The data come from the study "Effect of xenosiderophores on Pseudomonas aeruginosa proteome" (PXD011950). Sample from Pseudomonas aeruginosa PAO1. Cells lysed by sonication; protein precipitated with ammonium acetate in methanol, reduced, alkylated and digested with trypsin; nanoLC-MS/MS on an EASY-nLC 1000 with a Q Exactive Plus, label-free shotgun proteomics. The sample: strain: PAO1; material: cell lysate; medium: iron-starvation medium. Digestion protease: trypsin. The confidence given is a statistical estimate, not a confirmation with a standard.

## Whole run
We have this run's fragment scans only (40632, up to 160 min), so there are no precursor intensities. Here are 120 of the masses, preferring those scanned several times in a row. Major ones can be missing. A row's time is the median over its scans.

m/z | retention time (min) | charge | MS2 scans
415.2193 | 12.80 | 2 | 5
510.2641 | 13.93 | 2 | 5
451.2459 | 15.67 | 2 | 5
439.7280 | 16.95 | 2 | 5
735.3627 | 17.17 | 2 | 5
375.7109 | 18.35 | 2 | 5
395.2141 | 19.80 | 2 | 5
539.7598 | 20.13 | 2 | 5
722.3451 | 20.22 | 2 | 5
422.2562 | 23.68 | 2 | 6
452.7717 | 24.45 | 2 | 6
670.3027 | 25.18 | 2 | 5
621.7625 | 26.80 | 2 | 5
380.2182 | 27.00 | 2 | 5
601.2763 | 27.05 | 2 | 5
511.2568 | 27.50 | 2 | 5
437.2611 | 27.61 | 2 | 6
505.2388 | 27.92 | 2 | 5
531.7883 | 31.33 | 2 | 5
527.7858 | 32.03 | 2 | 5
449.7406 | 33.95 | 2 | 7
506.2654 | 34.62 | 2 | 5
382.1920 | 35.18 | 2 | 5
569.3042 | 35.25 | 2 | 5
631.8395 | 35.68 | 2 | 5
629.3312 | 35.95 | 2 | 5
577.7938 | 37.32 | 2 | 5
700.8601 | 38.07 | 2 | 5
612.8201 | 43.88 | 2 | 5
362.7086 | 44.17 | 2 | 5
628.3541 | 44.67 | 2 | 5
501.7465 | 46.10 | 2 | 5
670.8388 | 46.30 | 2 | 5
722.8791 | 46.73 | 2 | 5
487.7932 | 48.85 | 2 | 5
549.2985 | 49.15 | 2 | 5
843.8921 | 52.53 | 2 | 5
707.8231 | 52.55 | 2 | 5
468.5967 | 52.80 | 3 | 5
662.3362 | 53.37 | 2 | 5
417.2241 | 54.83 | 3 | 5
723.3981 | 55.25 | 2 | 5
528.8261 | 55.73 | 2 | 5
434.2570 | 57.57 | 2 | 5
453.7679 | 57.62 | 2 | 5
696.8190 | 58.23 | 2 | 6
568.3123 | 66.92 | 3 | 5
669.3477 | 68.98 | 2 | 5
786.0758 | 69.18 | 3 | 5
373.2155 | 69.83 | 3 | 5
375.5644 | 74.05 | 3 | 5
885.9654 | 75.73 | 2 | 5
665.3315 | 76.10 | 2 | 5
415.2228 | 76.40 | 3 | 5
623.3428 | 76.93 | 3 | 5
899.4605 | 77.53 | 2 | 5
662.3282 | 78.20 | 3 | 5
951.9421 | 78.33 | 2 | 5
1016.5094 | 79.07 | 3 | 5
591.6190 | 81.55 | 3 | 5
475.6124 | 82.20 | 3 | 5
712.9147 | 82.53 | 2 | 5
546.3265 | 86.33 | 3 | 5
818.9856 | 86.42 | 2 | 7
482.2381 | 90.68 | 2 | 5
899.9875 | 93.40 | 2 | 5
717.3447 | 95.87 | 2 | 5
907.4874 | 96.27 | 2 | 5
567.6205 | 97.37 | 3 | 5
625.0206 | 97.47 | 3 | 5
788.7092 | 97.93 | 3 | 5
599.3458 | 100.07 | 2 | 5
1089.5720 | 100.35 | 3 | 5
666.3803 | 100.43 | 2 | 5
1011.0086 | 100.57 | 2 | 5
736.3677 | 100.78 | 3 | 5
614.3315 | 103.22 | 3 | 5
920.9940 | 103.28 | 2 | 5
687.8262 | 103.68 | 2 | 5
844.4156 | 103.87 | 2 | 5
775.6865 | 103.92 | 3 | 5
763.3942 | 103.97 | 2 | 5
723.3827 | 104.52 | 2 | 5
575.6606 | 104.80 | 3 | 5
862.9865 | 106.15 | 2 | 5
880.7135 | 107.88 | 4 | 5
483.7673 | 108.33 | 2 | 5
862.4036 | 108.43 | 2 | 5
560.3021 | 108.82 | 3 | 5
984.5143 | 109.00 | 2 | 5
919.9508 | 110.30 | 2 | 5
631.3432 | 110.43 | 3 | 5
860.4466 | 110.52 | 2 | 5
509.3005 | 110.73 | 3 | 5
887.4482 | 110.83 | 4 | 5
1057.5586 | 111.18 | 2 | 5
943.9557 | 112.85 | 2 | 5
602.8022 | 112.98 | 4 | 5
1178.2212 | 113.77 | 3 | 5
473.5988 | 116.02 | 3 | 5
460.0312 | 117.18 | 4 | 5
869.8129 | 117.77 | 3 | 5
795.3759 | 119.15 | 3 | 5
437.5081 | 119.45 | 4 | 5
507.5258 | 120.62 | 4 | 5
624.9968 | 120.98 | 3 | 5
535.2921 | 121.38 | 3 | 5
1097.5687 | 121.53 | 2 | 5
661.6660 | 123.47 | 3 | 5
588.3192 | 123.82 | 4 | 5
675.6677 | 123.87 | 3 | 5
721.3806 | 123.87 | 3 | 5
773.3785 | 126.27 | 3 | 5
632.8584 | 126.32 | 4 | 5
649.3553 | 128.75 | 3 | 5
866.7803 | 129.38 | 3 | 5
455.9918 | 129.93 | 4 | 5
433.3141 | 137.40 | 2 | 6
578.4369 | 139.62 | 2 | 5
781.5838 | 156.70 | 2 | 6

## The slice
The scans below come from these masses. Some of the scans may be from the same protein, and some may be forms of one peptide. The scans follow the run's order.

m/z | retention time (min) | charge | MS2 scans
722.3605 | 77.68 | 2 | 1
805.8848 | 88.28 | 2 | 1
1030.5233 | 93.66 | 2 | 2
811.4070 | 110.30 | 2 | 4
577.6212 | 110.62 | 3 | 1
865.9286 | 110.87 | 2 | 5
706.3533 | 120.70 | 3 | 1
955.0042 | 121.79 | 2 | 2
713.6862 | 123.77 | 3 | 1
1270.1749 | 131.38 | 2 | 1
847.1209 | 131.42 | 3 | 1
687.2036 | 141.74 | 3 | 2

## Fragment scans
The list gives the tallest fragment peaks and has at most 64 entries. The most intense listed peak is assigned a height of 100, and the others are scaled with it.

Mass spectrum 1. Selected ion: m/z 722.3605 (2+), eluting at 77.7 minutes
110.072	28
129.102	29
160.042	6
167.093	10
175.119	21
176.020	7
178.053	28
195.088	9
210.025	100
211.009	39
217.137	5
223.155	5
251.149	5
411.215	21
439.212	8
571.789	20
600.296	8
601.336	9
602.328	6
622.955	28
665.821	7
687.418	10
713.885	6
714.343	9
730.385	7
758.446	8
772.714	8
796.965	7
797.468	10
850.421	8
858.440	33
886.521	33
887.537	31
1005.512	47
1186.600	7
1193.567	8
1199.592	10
Fragment ions: y(1) at 175.119, y(5) at 601.336, y(6) at 730.385, y(7) at 858.440, y(8) at 1005.512, y(9)^2 at 571.789, y(10) at 1199.592, y(10)^2 at 600.296, y(11)^2 at 665.821, b(4) at 439.212, b(6) at 714.343, a(2) at 217.137, a(4) at 411.215, imm. H at 110.072
Best match: LMGHFQELQANR
Confidence: secure
Not ruled out: -
From: Uncharacterized protein (CAZ10_14755, A0A241XR08)

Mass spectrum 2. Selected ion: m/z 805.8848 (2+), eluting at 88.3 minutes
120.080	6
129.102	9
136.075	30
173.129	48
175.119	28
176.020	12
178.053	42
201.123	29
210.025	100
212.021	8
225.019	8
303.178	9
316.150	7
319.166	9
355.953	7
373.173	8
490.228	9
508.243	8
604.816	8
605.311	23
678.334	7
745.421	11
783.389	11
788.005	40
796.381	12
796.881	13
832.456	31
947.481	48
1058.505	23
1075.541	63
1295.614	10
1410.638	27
Fragment ions: y(1) at 175.119, y(2) at 303.178, y(6) at 745.421, y(7) at 832.456, y(8) at 947.481, y(9) at 1075.541, y(11) at 1295.614, y(12) at 1410.638, b(2) at 201.123, b(3) at 316.150, b(4) at 373.173, y(9)-NH3 at 1058.505, a(2) at 173.129, p-H2O^2 at 796.881, imm. Y at 136.075
Best match: SLDGYQDSSELLQR
Confidence: secure
Not ruled out: -
From: Methyltransferase domain-containing protein (PA2088, Q9I227)

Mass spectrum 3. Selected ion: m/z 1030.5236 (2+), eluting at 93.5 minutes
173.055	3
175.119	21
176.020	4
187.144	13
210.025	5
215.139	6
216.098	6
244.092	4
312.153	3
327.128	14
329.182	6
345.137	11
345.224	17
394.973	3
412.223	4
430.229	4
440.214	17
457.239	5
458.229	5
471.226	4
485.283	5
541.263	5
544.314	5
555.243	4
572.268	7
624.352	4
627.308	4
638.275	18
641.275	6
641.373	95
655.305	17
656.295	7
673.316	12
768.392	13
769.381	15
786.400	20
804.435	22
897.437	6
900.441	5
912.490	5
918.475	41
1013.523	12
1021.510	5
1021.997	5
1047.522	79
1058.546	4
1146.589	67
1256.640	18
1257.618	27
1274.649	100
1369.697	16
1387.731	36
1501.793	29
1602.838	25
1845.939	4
Fragment ions: y(1) at 175.119, y(3) at 345.224, y(5) at 544.314, y(6) at 641.373, y(7) at 804.435, y(8) at 918.475, y(9) at 1047.522, y(10) at 1146.589, y(11) at 1274.649, y(12) at 1387.731, b(2) at 215.139, b(5) at 458.229, b(7) at 673.316, b(8) at 786.400, b(10) at 1013.523, y(6)-NH3 at 624.352, y(11)-H2O at 1256.640, y(11)-NH3 at 1257.618, b(3)-H2O at 312.153, b(5)-H2O at 440.214, b(6)-H2O at 541.263, b(7)-H2O at 655.305, b(8)-H2O at 768.392, b(9)-NH3 at 897.437, a(2) at 187.144, a(5) at 430.229, p-H2O^2 at 1021.510, DG internal at 173.055, TN internal at 216.098, EN internal at 244.092, TNI internal at 329.182, DGAT internal at 345.137, TNIQ internal at 457.239
Best match: TLDGATNIQVENYPAQGLR
Confidence: secure
Not ruled out: -
From: Uncharacterized protein (CAZ10_14755, A0A241XR08)

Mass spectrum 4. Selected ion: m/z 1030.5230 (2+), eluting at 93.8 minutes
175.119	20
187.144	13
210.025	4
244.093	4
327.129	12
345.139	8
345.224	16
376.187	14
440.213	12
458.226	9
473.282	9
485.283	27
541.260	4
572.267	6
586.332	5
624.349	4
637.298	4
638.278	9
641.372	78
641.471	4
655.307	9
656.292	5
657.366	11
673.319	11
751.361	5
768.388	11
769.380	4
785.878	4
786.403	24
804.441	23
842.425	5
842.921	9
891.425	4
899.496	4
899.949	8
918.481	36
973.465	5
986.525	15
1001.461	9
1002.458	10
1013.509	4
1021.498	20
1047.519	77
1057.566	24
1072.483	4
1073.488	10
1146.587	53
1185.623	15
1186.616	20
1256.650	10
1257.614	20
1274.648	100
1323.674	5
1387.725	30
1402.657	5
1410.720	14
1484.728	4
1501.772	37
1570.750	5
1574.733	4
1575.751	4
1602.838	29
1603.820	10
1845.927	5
The same precursor as scan 3 and at about the same time. Recurring here: scan 3's y(3), y(6), y(7), y(8), y(9), y(10), y(11) and y(12).
Fragment ions: y(1) at 175.119, y(3) at 345.224, y(4) at 473.282, y(6) at 641.372, y(7) at 804.441, y(8) at 918.481, y(9) at 1047.519, y(10) at 1146.587, y(11) at 1274.648, y(12) at 1387.725, y(13) at 1501.772, y(14) at 1602.838, y(17) at 1845.927, b(5) at 458.226, b(7) at 673.319, b(8) at 786.403, b(10) at 1013.509, y(6)-NH3 at 624.349, y(11)-H2O at 1256.650, y(11)-NH3 at 1257.614, y(13)-NH3 at 1484.728, b(5)-H2O at 440.213, b(6)-H2O at 541.260, b(7)-H2O at 655.307, b(7)-NH3 at 656.292, b(8)-H2O at 768.388, b(8)-NH3 at 769.380, b(13)-NH3 at 1402.657, b(15)-NH3 at 1570.750, a(2) at 187.144, EN internal at 244.093, DGAT internal at 345.139
Best match: TLDGATNIQVENYPAQGLR
Confidence: secure
Not ruled out: -
From: Uncharacterized protein (CAZ10_14755, A0A241XR08)

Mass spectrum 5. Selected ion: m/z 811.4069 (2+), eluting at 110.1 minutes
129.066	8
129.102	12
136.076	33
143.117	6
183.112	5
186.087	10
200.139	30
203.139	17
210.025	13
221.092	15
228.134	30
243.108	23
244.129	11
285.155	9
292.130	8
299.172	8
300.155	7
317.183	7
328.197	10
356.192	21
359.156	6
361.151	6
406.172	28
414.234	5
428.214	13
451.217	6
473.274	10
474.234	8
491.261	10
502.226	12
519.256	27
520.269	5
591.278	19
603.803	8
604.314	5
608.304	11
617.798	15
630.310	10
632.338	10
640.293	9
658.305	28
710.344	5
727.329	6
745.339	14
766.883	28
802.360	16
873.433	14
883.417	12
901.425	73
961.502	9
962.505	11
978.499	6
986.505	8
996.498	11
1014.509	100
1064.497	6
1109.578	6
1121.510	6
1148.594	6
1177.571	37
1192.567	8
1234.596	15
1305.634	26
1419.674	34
Fragment ions: y(2) at 203.139, y(3) at 317.183, y(6) at 608.304, b(2) at 244.129, b(3) at 359.156, b(6) at 658.305, b(7) at 745.339, b(8) at 802.360, b(9) at 901.425, b(9)^2 at 451.217, b(10) at 1014.509, b(11) at 1177.571, b(12) at 1234.596, b(12)^2 at 617.798, b(13) at 1305.634, b(14) at 1419.674, b(14)^2 at 710.344, b(15)^2 at 766.883, y(3)-H2O at 299.172, y(3)-NH3 at 300.155, y(5)-NH3 at 428.214, y(6)-NH3 at 591.278, b(6)-H2O at 640.293, b(7)-H2O at 727.329, b(9)-H2O at 883.417, b(10)-H2O at 996.498, a(6) at 630.310, a(9) at 873.433, GA internal at 129.066, AN internal at 186.087, NL-CO internal at 200.139, YG internal at 221.092, NL internal at 228.134, GAN internal at 243.108, YGA internal at 292.130, GANL internal at 356.192, YGAN internal at 406.172, imm. Y at 136.076
Best match: KDDEGLSGVIYGANLA
Confidence: secure
Not ruled out: -
From: Uncharacterized protein (CAZ10_14755, A0A241XR08)

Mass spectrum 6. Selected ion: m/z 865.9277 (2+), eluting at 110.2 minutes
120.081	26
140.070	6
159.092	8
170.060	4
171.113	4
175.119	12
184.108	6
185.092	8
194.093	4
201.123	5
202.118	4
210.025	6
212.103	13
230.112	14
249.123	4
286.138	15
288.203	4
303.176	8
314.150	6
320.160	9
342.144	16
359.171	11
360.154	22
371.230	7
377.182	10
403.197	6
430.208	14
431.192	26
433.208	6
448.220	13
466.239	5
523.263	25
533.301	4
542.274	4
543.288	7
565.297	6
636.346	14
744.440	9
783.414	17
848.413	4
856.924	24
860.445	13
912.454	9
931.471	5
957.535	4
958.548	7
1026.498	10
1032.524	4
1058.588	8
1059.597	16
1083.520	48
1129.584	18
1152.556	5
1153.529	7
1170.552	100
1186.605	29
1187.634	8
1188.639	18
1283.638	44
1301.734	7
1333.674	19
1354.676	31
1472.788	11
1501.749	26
Fragment ions: y(1) at 175.119, y(2) at 303.176, y(3) at 466.239, y(4) at 523.263, y(5) at 636.346, y(6) at 783.414, y(7) at 912.454, y(8) at 1026.498, y(9) at 1083.520, y(10) at 1170.552, y(11) at 1283.638, y(12) at 1354.676, y(13) at 1501.749, b(2) at 230.112, b(3) at 377.182, b(4) at 448.220, y(10)-NH3 at 1153.529, b(2)-H2O at 212.103, b(3)-H2O at 359.171, b(3)-NH3 at 360.154, b(4)-H2O at 430.208, b(4)-NH3 at 431.192, b(5)-H2O at 543.288, a(2) at 202.118, p-H2O^2 at 856.924, LS internal at 201.123, TF internal at 249.123, TFA internal at 320.160, imm. F at 120.081
Best match: QTFALSGNEFLGYQR
Confidence: secure
Not ruled out: -
From: Uncharacterized protein (CAZ10_14755, A0A241XR08)
Looks chimeric with: GLDIFGPTAGAAQLEGSK/2 at m/z 866.45, with b(2) at 171.113, b(3) at 286.138, y(9) at 860.445, y(11) at 1032.524, y(12) at 1129.584, y(13) at 1186.605, y(14) at 1333.674

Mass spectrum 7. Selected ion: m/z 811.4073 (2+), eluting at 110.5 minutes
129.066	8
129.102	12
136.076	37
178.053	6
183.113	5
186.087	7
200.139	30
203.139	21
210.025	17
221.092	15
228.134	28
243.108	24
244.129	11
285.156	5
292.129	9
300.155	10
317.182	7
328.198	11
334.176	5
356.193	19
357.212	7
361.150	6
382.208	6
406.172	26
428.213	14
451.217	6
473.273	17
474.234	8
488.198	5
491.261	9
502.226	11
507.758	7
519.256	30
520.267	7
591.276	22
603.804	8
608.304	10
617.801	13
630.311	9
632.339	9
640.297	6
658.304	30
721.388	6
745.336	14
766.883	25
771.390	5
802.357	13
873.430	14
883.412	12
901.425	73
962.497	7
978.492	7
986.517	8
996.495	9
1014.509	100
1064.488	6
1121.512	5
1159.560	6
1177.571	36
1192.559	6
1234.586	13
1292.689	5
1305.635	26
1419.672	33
The same precursor as scan 5 and at about the same time. Recurring here: that scan's b(12), b(12)^2, b(13), b(14), b(15)^2, y(2), y(3) and y(6).
Fragment ions: y(2) at 203.139, y(3) at 317.182, y(6) at 608.304, y(7) at 721.388, b(2) at 244.129, b(4) at 488.198, b(6) at 658.304, b(7) at 745.336, b(8) at 802.357, b(9) at 901.425, b(9)^2 at 451.217, b(10) at 1014.509, b(10)^2 at 507.758, b(11) at 1177.571, b(12) at 1234.586, b(12)^2 at 617.801, b(13) at 1305.635, b(14) at 1419.672, b(15)^2 at 766.883, y(3)-NH3 at 300.155, y(5)-NH3 at 428.213, y(6)-NH3 at 591.276, b(6)-H2O at 640.297, b(9)-H2O at 883.412, b(10)-H2O at 996.495, b(11)-H2O at 1159.560, a(6) at 630.311, a(9) at 873.430, a(10) at 986.517, GA internal at 129.066, AN internal at 186.087, NL-CO internal at 200.139, YG internal at 221.092, NL internal at 228.134, GAN internal at 243.108, YGA internal at 292.129, IYG internal at 334.176, GANL internal at 356.193, LSGV internal at 357.212, YGAN internal at 406.172, imm. Y at 136.076
Best match: KDDEGLSGVIYGANLA
Confidence: secure
Not ruled out: -
From: Uncharacterized protein (CAZ10_14755, A0A241XR08)

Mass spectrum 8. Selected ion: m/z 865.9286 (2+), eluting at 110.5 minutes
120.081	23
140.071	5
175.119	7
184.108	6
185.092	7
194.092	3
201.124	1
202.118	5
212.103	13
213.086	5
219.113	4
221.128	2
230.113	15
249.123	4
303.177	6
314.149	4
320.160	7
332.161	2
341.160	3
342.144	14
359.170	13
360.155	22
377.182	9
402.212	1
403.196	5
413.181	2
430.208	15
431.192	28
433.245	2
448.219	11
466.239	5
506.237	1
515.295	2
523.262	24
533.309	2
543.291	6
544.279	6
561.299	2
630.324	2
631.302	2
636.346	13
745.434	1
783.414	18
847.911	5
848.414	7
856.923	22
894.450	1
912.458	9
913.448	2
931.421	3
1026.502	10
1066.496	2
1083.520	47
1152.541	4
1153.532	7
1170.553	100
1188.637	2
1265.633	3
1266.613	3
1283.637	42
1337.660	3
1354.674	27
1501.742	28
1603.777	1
The same precursor as scan 6 and at about the same time. The peaks in common include scan 6's y(6), y(7), y(8), y(9), y(10), y(11), y(12) and y(13).
Fragment ions: y(1) at 175.119, y(2) at 303.177, y(3) at 466.239, y(4) at 523.262, y(5) at 636.346, y(6) at 783.414, y(7) at 912.458, y(8) at 1026.502, y(9) at 1083.520, y(10) at 1170.553, y(11) at 1283.637, y(12) at 1354.674, y(13) at 1501.742, b(2) at 230.113, b(3) at 377.182, b(4) at 448.219, b(5) at 561.299, y(4)-NH3 at 506.237, y(7)-H2O at 894.450, y(9)-NH3 at 1066.496, y(10)-H2O at 1152.541, y(10)-NH3 at 1153.532, y(11)-NH3 at 1266.613, y(12)-NH3 at 1337.660, b(2)-H2O at 212.103, b(2)-NH3 at 213.086, b(3)-H2O at 359.170, b(3)-NH3 at 360.155, b(4)-H2O at 430.208, b(4)-NH3 at 431.192, b(5)-H2O at 543.291, b(5)-NH3 at 544.279, b(6)-H2O at 630.324, b(6)-NH3 at 631.302, b(9)-NH3 at 931.421, a(2) at 202.118, a(5) at 533.309, p-H2O^2 at 856.923, LS internal at 201.124, FA internal at 219.113, TF-CO internal at 221.128, TF internal at 249.123, TFA internal at 320.160, TFAL internal at 433.245, imm. F at 120.081
Best match: QTFALSGNEFLGYQR
Confidence: secure
Not ruled out: -
From: Uncharacterized protein (CAZ10_14755, A0A241XR08)

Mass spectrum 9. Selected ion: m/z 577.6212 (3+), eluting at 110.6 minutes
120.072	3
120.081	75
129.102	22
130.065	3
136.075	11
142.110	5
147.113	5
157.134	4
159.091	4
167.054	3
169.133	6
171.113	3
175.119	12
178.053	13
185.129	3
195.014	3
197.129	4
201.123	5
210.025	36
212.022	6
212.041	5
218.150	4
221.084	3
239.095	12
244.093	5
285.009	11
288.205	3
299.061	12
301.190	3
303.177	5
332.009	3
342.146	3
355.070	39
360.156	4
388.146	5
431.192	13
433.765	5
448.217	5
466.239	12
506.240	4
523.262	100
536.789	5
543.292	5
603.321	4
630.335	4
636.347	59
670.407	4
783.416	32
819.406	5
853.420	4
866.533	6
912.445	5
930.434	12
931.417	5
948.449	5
Same neutral mass as scan 8, in a different charge state and at about the same time. Recurring here: that scan's b(4), y(1), y(2), y(3), y(4), y(5), y(6) and y(7).
Fragment ions: y(1) at 175.119, y(2) at 303.177, y(3) at 466.239, y(4) at 523.262, y(5) at 636.347, y(6) at 783.416, y(7) at 912.445, b(4) at 448.217, b(8) at 819.406, b(9) at 948.449, y(4)-NH3 at 506.240, b(3)-NH3 at 360.156, b(4)-NH3 at 431.192, b(5)-H2O at 543.292, b(6)-H2O at 630.335, b(9)-H2O at 930.434, b(9)-NH3 at 931.417, AL-CO internal at 157.134, LG internal at 171.113, AL internal at 185.129, LS internal at 201.123, NE internal at 244.093, SGNE internal at 388.146, imm. F at 120.081, imm. Y at 136.075
Best match: QTFALSGNEFLGYQR
Confidence: secure
Not ruled out: -
From: Uncharacterized protein (CAZ10_14755, A0A241XR08)

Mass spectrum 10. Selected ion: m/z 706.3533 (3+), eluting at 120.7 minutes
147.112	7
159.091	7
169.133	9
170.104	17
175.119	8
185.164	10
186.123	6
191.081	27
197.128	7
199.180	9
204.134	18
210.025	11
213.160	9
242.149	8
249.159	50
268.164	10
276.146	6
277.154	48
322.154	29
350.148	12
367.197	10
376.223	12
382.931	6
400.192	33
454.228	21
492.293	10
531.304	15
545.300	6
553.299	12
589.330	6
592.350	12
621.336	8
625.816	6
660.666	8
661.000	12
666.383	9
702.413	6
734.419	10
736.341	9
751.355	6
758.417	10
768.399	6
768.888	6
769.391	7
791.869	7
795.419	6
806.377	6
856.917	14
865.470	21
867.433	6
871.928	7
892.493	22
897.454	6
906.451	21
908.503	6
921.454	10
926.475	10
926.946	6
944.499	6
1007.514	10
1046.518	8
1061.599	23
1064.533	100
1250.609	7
Fragment ions: none
Best match: none found
Part of the spectrum fits: YWGDGTLEFLGR/2 at m/z 707.34, with y(1) at 175.119, b(2) at 350.148, y(4) at 492.293, y(5) at 621.336, y(6) at 734.419, y(8) at 892.493, y(9) at 1007.514, y(10) at 1064.533, y(11) at 1250.609

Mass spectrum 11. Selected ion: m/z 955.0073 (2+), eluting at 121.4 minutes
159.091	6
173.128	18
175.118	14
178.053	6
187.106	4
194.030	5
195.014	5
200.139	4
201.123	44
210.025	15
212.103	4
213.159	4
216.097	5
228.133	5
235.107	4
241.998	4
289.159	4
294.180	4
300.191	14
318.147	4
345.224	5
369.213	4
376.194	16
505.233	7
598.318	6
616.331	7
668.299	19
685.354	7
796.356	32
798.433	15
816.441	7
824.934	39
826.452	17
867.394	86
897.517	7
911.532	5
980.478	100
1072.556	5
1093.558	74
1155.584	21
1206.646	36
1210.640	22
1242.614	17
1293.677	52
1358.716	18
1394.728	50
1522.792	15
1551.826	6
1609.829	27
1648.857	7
Fragment ions: y(1) at 175.118, y(3) at 289.159, y(4) at 376.194, y(5) at 505.233, y(6) at 668.299, y(7) at 796.356, y(8) at 867.394, y(9) at 980.478, y(10) at 1093.558, y(11) at 1206.646, y(12) at 1293.677, y(13) at 1394.728, y(14) at 1522.792, y(15) at 1609.829, b(2) at 201.123, b(3) at 300.191, b(6) at 616.331, b(8) at 816.441, b(4)-H2O at 369.213, b(6)-H2O at 598.318, b(7)-H2O at 685.354, b(8)-H2O at 798.433, a(2) at 173.128, VS internal at 187.106, LV internal at 213.159, SQ internal at 216.097
Best match: SLVSQTSLIIAQYESGGR
Confidence: secure
Not ruled out: -
From: Probable transcriptional regulator (PA1520, Q9I3J3)

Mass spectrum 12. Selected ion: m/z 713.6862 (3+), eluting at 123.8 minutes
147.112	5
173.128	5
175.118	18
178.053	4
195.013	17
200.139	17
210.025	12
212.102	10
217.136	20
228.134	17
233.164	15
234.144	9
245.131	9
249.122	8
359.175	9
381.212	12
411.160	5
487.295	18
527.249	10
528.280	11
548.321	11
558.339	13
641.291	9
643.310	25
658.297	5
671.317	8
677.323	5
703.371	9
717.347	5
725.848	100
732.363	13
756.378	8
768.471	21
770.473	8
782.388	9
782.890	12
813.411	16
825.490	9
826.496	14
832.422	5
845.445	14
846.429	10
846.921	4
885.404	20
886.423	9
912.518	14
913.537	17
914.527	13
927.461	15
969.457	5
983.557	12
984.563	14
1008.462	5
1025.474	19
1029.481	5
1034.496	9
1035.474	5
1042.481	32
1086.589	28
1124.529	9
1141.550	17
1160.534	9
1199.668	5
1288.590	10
Fragment ions: y(1) at 147.112, y(2) at 234.144, y(3) at 381.212, y(4) at 528.280, y(5) at 643.310, y(7) at 813.411, y(8) at 927.461, y(9) at 1042.481, y(10) at 1141.550, b(2) at 245.131, b(3) at 359.175, b(8) at 885.404, y(10)-NH3 at 1124.529, a(2) at 217.136, PNSVE internal at 527.249
Best match: MINPNSVEIVDNGLDFFSK
Confidence: secure
Not ruled out: -
From: Uncharacterized protein (DT376_02935, A0A367MGT9)

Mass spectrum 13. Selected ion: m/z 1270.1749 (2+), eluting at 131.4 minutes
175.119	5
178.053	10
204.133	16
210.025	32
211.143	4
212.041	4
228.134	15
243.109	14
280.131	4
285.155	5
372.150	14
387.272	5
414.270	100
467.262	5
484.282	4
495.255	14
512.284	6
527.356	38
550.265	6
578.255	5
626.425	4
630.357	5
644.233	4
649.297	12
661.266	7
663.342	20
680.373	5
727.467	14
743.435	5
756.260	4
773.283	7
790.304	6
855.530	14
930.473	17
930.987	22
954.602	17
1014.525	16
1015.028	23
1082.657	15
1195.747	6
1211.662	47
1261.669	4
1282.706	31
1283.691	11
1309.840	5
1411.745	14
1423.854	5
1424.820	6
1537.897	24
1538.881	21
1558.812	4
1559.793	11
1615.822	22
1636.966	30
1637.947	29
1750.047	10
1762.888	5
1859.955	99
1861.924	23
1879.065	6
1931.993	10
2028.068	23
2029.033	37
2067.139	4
Fragment ions: y(2) at 204.133, y(4) at 414.270, y(5) at 527.356, y(6) at 626.425, y(7) at 727.467, y(8) at 855.530, y(9) at 954.602, y(10) at 1082.657, y(11) at 1195.747, y(13) at 1423.854, y(14) at 1537.897, y(15) at 1636.966, y(16) at 1750.047, y(19) at 2067.139, b(2) at 243.109, b(3) at 372.150, b(6) at 661.266, b(7) at 790.304, b(6)-NH3 at 644.233, b(7)-NH3 at 773.283, p-NH3^2 at 1261.669
Best match: NQETGMEIVNDLLQVQTVLPIGK
Confidence: secure
Not ruled out: -
From: Uncharacterized protein (CAZ10_14755, A0A241XR08)
Looks chimeric with: LNIGNPAPFGFEAPEEILQDVIR/2 at m/z 1270.17, with y(1) at 175.119, b(2) at 228.134, y(3) at 387.272, b(5) at 512.284, y(5) at 630.357, b(7) at 680.373, y(10) at 1211.662, y(11) at 1282.706, y(12) at 1411.745, y(13) at 1558.812, y(16) at 1859.955

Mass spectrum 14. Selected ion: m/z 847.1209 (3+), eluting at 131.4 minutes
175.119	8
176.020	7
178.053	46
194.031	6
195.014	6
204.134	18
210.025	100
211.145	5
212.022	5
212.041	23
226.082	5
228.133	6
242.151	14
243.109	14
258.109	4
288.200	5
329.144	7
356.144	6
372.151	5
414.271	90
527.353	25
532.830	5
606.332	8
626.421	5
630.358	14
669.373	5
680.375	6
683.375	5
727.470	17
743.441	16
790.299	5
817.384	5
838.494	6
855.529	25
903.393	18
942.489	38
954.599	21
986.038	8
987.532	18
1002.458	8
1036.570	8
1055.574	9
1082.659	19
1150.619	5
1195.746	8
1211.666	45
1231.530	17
The same neutral mass as scan 13, in a different charge state and at about the same time. The peaks in common include that scan's y(4), y(5), y(6), y(7), y(8), y(9), y(10) and y(11).
Fragment ions: y(2) at 204.134, y(4) at 414.271, y(5) at 527.353, y(6) at 626.421, y(7) at 727.470, y(8) at 855.529, y(9) at 954.599, y(10) at 1082.659, y(11) at 1195.746, b(2) at 243.109, b(3) at 372.151, b(7) at 790.299, b(8) at 903.393, b(9) at 1002.458, b(11) at 1231.530, y(8)-NH3 at 838.494, y(10)-H2O^2 at 532.830, b(2)-NH3 at 226.082, LP internal at 211.145, QV internal at 228.133, LQ internal at 242.151, QE internal at 258.109, VND internal at 329.144
Best match: NQETGMEIVNDLLQVQTVLPIGK
Confidence: secure
Not ruled out: -
From: Uncharacterized protein (CAZ10_14755, A0A241XR08)

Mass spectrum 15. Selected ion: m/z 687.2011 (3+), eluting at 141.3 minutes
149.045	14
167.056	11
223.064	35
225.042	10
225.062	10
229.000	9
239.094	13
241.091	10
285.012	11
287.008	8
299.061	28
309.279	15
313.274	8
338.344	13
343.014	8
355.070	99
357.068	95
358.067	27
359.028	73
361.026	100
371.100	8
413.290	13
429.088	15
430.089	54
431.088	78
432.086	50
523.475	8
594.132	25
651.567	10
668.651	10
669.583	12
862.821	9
Fragment ions: none
Best match: unassigned

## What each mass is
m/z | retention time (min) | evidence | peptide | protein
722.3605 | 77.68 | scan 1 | LMGHFQELQANR | Uncharacterized protein (A0A241XR08)
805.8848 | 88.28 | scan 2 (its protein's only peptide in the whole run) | SLDGYQDSSELLQR | Methyltransferase domain-containing protein (Q9I227) (rests on one peptide)
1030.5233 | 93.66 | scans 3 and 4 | TLDGATNIQVENYPAQGLR | Uncharacterized protein (A0A241XR08)
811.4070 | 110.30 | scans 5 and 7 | KDDEGLSGVIYGANLA | Uncharacterized protein (A0A241XR08)
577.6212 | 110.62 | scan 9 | QTFALSGNEFLGYQR | Uncharacterized protein (A0A241XR08)
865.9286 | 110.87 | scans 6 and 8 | QTFALSGNEFLGYQR | Uncharacterized protein (A0A241XR08)
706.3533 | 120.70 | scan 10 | unknown | -
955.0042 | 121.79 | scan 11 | SLVSQTSLIIAQYESGGR | Probable transcriptional regulator (Q9I3J3)
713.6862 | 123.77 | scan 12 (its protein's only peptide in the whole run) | MINPNSVEIVDNGLDFFSK | Uncharacterized protein (A0A367MGT9) (rests on one peptide)
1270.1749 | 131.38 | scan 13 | NQETGMEIVNDLLQVQTVLPIGK | Uncharacterized protein (A0A241XR08)
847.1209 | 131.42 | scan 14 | NQETGMEIVNDLLQVQTVLPIGK | Uncharacterized protein (A0A241XR08)
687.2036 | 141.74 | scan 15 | unknown | -

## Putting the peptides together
- Scans 1, 3, 4, 5, 6, 7, 8, 9, 13 and 14: 5 peptides of Uncharacterized protein (CAZ10_14755, A0A241XR08). These scans cover residues 14-25, 73-95, 178-196, 294-308 and 349-364 of its 364 residues.